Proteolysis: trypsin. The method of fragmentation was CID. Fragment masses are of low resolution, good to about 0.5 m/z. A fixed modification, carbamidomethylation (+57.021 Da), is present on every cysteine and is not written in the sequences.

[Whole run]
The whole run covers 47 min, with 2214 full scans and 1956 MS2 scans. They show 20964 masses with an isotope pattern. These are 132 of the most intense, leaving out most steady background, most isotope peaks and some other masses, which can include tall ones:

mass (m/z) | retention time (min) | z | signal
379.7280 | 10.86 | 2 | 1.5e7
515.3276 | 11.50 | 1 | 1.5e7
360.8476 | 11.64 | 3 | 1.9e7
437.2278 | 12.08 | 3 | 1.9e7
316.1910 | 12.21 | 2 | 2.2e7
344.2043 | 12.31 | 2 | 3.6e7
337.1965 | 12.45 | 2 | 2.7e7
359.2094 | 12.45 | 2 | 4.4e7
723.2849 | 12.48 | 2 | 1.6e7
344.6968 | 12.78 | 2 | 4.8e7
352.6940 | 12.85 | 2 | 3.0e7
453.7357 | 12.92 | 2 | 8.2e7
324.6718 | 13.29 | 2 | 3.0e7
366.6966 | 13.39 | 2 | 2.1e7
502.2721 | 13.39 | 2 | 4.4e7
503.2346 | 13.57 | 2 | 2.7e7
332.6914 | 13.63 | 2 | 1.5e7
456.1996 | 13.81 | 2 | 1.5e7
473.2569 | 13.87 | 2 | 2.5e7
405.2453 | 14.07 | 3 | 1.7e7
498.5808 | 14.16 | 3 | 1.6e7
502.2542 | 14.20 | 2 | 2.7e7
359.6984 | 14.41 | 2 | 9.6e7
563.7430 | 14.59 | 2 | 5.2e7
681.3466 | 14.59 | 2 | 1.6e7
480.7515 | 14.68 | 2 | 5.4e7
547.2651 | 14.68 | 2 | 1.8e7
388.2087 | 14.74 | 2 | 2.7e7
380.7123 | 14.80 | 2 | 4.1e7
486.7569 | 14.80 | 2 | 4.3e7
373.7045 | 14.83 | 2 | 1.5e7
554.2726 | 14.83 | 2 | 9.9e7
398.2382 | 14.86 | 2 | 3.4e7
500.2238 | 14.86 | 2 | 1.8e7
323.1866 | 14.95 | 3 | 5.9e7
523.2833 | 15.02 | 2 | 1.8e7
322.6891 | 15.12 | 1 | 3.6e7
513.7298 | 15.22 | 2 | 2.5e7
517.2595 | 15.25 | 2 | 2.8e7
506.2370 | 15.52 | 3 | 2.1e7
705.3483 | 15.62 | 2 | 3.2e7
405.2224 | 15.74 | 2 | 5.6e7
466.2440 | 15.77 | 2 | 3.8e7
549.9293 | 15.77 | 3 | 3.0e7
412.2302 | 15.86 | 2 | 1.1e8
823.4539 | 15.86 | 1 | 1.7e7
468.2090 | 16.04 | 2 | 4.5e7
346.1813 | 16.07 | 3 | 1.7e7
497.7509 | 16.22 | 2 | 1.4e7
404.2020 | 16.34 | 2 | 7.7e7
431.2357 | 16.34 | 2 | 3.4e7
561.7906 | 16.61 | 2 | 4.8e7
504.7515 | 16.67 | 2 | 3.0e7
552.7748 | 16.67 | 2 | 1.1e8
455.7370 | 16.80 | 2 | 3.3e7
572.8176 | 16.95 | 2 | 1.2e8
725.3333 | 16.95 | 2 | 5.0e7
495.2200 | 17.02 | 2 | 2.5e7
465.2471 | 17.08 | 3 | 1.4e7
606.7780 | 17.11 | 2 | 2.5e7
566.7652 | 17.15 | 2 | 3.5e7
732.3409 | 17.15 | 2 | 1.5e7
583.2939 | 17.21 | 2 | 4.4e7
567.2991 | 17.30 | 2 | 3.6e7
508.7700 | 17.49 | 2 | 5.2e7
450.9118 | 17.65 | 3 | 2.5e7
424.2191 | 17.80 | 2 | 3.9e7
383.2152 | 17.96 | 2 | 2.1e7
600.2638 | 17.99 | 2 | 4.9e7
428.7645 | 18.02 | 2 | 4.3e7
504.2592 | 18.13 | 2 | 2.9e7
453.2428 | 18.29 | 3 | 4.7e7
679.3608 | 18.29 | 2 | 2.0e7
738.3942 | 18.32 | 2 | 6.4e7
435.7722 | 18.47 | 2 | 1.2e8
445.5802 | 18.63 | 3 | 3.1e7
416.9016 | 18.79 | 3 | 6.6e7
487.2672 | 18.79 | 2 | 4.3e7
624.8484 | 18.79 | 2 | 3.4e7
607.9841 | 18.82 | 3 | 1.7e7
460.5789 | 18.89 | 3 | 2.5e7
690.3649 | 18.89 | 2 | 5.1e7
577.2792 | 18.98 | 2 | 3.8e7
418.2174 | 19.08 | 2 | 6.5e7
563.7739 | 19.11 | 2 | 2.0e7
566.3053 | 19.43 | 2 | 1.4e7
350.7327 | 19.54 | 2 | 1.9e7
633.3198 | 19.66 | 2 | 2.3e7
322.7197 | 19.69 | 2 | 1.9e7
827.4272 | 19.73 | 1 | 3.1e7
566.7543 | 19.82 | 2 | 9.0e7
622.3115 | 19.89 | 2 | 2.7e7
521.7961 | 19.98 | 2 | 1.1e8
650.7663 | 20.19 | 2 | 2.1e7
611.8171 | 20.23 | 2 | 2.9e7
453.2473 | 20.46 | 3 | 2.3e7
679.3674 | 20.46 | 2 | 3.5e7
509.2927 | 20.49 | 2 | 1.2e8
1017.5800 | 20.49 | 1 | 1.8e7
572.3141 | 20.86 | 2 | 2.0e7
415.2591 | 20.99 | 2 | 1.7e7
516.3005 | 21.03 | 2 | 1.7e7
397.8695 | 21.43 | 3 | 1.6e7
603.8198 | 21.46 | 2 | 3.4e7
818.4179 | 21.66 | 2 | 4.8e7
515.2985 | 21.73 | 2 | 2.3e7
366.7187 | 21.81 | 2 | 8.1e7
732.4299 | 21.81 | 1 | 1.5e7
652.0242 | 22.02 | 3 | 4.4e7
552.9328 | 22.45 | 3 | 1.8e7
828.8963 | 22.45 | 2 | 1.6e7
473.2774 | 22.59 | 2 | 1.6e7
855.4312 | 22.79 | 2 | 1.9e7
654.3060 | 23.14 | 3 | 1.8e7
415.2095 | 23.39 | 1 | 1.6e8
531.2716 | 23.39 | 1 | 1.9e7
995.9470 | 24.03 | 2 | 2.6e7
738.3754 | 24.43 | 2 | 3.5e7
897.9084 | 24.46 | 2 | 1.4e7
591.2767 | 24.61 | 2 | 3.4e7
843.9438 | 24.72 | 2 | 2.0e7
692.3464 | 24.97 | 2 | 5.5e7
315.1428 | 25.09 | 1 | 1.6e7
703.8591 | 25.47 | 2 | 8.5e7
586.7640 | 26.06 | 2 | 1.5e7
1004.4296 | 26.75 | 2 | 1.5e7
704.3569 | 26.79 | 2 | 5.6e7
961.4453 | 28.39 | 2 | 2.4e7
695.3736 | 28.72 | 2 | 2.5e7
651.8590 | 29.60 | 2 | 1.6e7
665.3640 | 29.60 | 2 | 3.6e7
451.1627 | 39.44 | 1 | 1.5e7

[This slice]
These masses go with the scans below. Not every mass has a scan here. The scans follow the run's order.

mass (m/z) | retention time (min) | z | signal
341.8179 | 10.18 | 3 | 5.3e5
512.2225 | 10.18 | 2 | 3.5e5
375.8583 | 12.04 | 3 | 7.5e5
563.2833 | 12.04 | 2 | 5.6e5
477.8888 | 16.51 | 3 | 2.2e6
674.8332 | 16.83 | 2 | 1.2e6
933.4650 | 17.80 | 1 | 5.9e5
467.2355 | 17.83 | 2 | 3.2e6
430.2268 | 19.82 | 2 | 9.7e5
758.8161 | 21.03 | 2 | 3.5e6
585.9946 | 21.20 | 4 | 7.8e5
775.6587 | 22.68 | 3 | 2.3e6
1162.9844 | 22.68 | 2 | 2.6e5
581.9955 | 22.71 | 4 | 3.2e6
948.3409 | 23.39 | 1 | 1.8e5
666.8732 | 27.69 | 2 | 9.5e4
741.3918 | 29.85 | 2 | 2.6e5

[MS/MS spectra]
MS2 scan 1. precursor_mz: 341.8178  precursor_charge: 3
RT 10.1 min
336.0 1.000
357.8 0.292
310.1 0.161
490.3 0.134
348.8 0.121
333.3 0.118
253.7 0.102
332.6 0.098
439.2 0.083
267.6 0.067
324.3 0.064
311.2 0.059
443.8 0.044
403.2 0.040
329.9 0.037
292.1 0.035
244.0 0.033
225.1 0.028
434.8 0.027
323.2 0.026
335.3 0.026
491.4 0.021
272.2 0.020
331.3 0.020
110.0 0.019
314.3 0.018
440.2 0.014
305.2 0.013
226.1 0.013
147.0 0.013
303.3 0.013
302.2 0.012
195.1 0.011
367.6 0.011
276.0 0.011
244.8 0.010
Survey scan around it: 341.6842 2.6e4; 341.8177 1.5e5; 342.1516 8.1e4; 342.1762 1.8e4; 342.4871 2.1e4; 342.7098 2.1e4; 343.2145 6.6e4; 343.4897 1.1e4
Assignments: y2 +PR at 272.2; y3 +M at 403.2; y4 +S at 490.3; y6^2 +SH at 357.8; y8^2 +GD at 443.8; b3 +HGD at 310.1; b5^2 +SH at 267.6; y6-H2O^2 at 348.8; b3-H2O at 292.1; precursor-H2O^3 at 336.0; y4 isotope at 491.4
Ranking:
- HGDSHSMPR: 0.99

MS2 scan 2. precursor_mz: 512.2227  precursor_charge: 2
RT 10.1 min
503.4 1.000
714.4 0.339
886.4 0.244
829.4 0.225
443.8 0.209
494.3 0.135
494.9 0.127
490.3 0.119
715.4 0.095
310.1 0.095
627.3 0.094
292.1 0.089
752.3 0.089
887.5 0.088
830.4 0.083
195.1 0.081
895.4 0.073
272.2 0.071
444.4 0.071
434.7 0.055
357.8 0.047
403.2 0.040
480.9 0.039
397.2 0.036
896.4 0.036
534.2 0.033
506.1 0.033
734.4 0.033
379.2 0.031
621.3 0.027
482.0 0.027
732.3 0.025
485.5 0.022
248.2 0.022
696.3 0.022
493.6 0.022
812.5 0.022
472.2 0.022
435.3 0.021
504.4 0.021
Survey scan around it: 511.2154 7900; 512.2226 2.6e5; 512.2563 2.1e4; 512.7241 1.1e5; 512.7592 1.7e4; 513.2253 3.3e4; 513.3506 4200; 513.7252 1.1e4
Same neutral mass as scan 1, in a different charge state and at about the same time. The peaks in common include that scan's b3, y2, y3, y4, y6^2 and y8^2.
Assignments: y2 +PR at 272.2; y3 +M at 403.2; y4 +S at 490.3; y5 +H at 627.3; y6 +S at 714.4; y6^2 at 357.8; y7 +D at 829.4; y8 +G at 886.4; y8^2 at 443.8; b2 +HG at 195.1; b3 +D at 310.1; b4 +S at 397.2; b5 +H at 534.2; b6 +S at 621.3; b7 +M at 752.3; y4-H2O at 472.2; y6-H2O at 696.3; b3-H2O at 292.1; b4-H2O at 379.2; b7-H2O at 734.4; precursor-H2O^2 at 503.4; y6 isotope at 715.4; y7 isotope at 830.4; y8 isotope at 887.5
Ranking:
- HGDSHSMPR: 0.99

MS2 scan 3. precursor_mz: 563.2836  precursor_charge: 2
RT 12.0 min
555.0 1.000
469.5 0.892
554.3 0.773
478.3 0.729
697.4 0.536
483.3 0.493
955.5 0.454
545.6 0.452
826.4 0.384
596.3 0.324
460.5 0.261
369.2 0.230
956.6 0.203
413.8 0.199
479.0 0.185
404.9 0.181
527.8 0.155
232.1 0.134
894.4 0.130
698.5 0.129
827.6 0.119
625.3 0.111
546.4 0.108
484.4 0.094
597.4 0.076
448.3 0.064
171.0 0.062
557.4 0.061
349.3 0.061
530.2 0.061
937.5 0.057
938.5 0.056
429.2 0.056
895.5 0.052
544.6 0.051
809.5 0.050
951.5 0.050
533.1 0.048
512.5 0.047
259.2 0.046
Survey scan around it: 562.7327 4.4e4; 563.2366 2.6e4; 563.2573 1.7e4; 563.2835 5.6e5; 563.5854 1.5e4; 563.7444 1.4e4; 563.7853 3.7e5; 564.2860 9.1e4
Assignments: y2 +GR at 232.1; y3 +H at 369.2; y4 +N at 483.3; y5 +L at 596.3; y6 +T at 697.4; y6^2 at 349.3; y7 +E at 826.4; y7^2 at 413.8; y8 +E at 955.5; y8^2 at 478.3; y9^2 +V at 527.8; b2 +AV at 171.0; b4 +EE at 429.2; b5 +T at 530.2; b8 +LNH at 894.4; b9 +G at 951.5; y7-NH3 at 809.5; y7-H2O^2 at 404.9; y8-H2O at 937.5; b6-H2O at 625.3; precursor-H2O^2 at 554.3; y4 isotope at 484.4; y5 isotope at 597.4; y6 isotope at 698.5; y7 isotope at 827.6; b8 isotope at 895.5; y8 isotope at 956.6
Ranking:
- AVEETLNHGR: 0.99

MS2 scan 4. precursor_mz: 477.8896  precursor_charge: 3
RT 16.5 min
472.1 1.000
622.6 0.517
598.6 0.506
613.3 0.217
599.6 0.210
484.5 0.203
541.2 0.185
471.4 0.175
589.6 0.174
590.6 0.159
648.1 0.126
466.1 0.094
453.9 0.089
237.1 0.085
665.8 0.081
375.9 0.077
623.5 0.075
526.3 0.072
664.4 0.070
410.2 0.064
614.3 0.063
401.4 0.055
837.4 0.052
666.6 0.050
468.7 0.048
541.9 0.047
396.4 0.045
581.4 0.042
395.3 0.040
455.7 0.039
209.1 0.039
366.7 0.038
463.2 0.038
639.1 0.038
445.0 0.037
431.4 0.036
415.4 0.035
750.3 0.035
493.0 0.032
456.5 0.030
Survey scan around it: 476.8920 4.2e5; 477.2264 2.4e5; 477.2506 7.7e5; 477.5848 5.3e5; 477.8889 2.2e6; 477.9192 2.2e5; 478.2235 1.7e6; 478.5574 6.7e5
Assignments: y3 +YGR at 395.3; y4 +M at 526.3; y5 +S at 613.3; y6 +H at 750.3; y6^2 at 375.9; y7 +S at 837.4; y8^2 +F at 493.0; y9^2 +P at 541.2; y10^2 +N at 598.6; y11^2 +V at 648.1; b2 +HV at 237.1; b8^2 at 453.9; a2 at 209.1; y10-H2O^2 or y10-NH3^2 at 589.6; precursor-H2O^3 at 472.1; y5 isotope at 614.3
Ranking:
- HVNPFSHSMYGR: 0.99

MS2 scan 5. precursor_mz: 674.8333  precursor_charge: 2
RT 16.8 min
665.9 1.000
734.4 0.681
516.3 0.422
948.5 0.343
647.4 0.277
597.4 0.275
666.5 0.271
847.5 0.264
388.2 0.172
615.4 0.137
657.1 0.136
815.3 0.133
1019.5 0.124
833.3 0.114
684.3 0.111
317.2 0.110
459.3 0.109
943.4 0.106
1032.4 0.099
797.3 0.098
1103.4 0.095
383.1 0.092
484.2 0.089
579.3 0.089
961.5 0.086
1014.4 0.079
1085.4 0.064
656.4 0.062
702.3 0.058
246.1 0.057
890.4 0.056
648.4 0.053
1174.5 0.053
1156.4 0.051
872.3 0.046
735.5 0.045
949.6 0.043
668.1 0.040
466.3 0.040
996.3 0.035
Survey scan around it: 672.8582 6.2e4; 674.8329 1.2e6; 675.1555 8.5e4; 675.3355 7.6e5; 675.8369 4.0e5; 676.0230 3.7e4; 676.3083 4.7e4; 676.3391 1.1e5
Assignments: y2 +AR at 246.1; y3 +A at 317.2; y4 +A at 388.2; y5 +A at 459.3; y6 +G at 516.3; y7 +M at 647.4; y8 +S at 734.4; y9 +L at 847.5; y10 +T at 948.5; y11 +A at 1019.5; b8 at 615.4; b9 +S at 702.3; b10 +M at 833.3; b11 +G at 890.4; b12 +A at 961.5; b13 +A at 1032.4; b14 +A at 1103.4; b15 +A at 1174.5; b6-H2O at 383.1; b7-H2O at 484.2; b8-H2O at 597.4; b9-H2O at 684.3; b10-H2O at 815.3; b11-H2O at 872.3; b12-H2O at 943.4; b13-H2O at 1014.4; b14-H2O at 1085.4; precursor-H2O^2 at 665.9; y7 isotope at 648.4; y8 isotope at 735.5; y10 isotope at 949.6
Ranking:
- AGGGSATLSMGAAAAR: 0.99

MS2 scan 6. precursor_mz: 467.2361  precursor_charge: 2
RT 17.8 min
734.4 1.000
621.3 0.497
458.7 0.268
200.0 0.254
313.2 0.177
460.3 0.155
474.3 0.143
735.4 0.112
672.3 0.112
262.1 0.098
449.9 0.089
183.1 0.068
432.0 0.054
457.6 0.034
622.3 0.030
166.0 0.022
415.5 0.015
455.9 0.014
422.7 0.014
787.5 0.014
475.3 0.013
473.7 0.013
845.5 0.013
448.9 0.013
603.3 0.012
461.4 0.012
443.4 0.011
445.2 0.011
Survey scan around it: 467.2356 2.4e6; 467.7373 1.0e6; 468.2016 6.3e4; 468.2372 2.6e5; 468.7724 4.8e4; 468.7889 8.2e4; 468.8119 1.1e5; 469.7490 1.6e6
Assignments: y2 +DK at 262.1; y4 +PD at 474.3; y5 +F at 621.3; y6 +L at 734.4; y7^2 +Q at 432.0; b2 +AQ at 200.0; b3 +L at 313.2; b4 +F at 460.3; b6 +PD at 672.3; b2-NH3 at 183.1; b4 isotope at 461.4; y4 isotope at 475.3; y5 isotope at 622.3; y6 isotope at 735.4
Ranking:
- AQLFPDDK: 0.99

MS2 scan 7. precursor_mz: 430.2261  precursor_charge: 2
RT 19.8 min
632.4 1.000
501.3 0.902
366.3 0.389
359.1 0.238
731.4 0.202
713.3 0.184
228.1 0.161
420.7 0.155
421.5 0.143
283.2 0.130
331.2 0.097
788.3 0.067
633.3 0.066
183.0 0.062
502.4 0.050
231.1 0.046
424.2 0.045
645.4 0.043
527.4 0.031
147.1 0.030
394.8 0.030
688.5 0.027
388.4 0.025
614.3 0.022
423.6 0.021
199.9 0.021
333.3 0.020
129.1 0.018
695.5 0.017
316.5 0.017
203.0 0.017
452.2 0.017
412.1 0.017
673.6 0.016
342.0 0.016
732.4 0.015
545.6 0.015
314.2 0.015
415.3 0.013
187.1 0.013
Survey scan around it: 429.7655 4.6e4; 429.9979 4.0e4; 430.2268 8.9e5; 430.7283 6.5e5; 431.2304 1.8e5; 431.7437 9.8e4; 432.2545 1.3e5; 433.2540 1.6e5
Assignments: y1 +K at 147.1; y4 +PAW at 501.3; y5 +M at 632.4; y6 +V at 731.4; y6^2 at 366.3; y7 +G at 788.3; y7^2 at 394.8; b3 +AGV at 228.1; b4 +M at 359.1; b6 +PA at 527.4; b7 +W at 713.3; y5-H2O at 614.3; a4 at 331.2; y4 isotope at 502.4; y5 isotope at 633.3; y6 isotope at 732.4
Ranking:
- AGVMPAWK: 0.99

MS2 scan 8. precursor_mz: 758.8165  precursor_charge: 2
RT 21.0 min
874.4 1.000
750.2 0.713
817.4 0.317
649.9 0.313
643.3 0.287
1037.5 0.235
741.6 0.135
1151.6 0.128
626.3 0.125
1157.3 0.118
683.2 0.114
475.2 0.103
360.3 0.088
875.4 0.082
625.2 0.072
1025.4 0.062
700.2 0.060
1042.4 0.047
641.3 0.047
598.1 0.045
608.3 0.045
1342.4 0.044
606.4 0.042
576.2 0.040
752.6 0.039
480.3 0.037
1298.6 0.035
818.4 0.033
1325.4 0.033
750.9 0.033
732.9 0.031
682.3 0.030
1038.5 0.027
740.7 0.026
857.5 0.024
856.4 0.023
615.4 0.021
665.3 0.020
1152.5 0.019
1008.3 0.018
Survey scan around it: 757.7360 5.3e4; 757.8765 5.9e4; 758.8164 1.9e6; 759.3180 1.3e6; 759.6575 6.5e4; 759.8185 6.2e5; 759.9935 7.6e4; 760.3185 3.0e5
Assignments: y3 +GQR at 360.3; y4 +D at 475.2; y5 +M at 606.4; y7 +PN at 817.4; y8 +G at 874.4; y9 +Y at 1037.5; y10 +N at 1151.6; y10^2 at 576.2; y11 +F at 1298.6; y11^2 at 649.9; b4 at 480.3; b5 +Y at 643.3; b6 +G at 700.2; b9 +PNM at 1042.4; b10 +D at 1157.3; b12 +GQ at 1342.4; y8-H2O at 856.4; y8-NH3 at 857.5; b5-H2O at 625.2; b5-NH3 at 626.3; b6-H2O at 682.3; b6-NH3 at 683.2; b9-NH3 at 1025.4; b12-NH3 at 1325.4; a5 at 615.4; precursor-H2O^2 at 750.2; y7 isotope at 818.4; y8 isotope at 875.4; y9 isotope at 1038.5; y10 isotope at 1152.5
Ranking:
- SMFNYGPNMDGQR: 0.99

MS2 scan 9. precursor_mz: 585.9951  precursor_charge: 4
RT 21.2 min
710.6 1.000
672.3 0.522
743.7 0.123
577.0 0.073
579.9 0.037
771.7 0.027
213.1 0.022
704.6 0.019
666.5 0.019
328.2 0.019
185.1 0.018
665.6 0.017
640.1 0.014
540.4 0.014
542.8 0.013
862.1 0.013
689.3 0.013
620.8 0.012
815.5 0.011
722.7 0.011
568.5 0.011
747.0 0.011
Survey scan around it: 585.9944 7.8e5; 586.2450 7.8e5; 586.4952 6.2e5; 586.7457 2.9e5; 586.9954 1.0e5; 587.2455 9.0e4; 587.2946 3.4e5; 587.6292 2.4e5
Assignments: y16^3 at 672.3; y17^3 +D at 710.6; y18^3 +V at 743.7; b2 +IV at 213.1
Ranking:
- IVDPGHYFAM(ox)DDHYMENDR: 0.70
- IVDPGHYFAMDDHYM(ox)ENDR: 0.10
- IVDP(ox)GHYFAMDDHYMENDR: 0.05

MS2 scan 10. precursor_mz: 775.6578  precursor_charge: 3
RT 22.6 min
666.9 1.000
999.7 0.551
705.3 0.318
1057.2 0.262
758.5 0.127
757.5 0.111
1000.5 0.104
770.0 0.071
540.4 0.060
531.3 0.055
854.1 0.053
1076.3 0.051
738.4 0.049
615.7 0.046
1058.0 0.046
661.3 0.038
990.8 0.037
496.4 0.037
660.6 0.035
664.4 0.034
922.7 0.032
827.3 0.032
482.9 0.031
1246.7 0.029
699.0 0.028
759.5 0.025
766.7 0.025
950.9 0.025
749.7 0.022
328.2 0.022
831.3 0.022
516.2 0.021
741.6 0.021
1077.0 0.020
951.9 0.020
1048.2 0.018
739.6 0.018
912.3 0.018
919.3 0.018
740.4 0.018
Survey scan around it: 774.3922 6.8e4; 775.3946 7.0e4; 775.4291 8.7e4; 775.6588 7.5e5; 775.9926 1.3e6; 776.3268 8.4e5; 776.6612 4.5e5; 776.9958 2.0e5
Assignments: y5 at 664.4; y6 +Y at 827.3; y7^2 +H at 482.9; y8^2 +D at 540.4; y13^2 at 854.1; y14^2 +H at 922.7; y15^2 +G at 950.9; y16^2 +P at 999.7; y16^3 at 666.9; y17^2 +D at 1057.2; y17^3 at 705.3; b3 +IVD at 328.2; b11 at 1246.7; b14^2 +DHY at 831.3; b18^2 at 1076.3; y4-NH3 at 516.2; precursor-H2O^3 at 770.0
Ranking:
- IVDPGHYFAMDDHYMENDR: 0.99

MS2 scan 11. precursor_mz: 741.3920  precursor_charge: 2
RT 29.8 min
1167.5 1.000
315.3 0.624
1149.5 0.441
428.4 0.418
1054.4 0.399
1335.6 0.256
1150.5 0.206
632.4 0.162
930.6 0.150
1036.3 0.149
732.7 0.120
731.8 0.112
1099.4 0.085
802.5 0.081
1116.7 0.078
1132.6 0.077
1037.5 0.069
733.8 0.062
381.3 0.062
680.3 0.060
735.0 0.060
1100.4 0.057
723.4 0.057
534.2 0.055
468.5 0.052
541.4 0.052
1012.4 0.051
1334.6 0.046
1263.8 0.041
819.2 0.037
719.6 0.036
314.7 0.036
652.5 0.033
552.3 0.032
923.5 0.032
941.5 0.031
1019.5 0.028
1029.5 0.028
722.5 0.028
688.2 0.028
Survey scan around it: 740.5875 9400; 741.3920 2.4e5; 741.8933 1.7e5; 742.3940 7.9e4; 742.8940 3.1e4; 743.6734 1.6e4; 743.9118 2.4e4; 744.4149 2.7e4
Assignments: y3 +PAK at 315.3; y4 +L at 428.4; y5 +L at 541.4; y6 +F at 688.2; y7 +N at 802.5; y8 +Q at 930.6; y9 +V at 1029.5; y10 +S at 1116.7; y11 +F at 1263.8; y11^2 at 632.4; b5 at 552.3; b6 +Q at 680.3; b8 +NF at 941.5; b9 +L at 1054.4; b10 +L at 1167.5; b12 +PA at 1335.6; b5-H2O at 534.2; b8-H2O at 923.5; b9-H2O at 1036.3; b10-H2O at 1149.5; precursor-H2O^2 at 732.7
Ranking:
- SMFSVQNFLLPAK: 0.99

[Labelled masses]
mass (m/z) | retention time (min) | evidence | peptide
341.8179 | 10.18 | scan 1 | HGDSHSMPR
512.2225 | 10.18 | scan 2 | HGDSHSMPR
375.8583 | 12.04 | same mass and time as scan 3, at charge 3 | AVEETLNHGR
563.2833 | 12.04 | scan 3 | AVEETLNHGR
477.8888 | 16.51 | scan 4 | HVNPFSHSMYGR
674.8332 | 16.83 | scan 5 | AGGGSATLSMGAAAAR
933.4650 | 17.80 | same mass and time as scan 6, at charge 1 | AQLFPDDK
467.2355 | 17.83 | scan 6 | AQLFPDDK
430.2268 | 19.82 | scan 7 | AGVMPAWK
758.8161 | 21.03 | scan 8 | SMFNYGPNMDGQR
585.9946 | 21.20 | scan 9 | IVDPGHYFAM(ox)DDHYMENDR (site uncertain)
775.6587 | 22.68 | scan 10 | IVDPGHYFAMDDHYMENDR
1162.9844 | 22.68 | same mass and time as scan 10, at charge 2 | IVDPGHYFAMDDHYMENDR
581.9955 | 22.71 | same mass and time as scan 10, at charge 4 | IVDPGHYFAMDDHYMENDR
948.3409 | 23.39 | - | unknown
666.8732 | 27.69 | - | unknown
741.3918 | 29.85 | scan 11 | SMFSVQNFLLPAK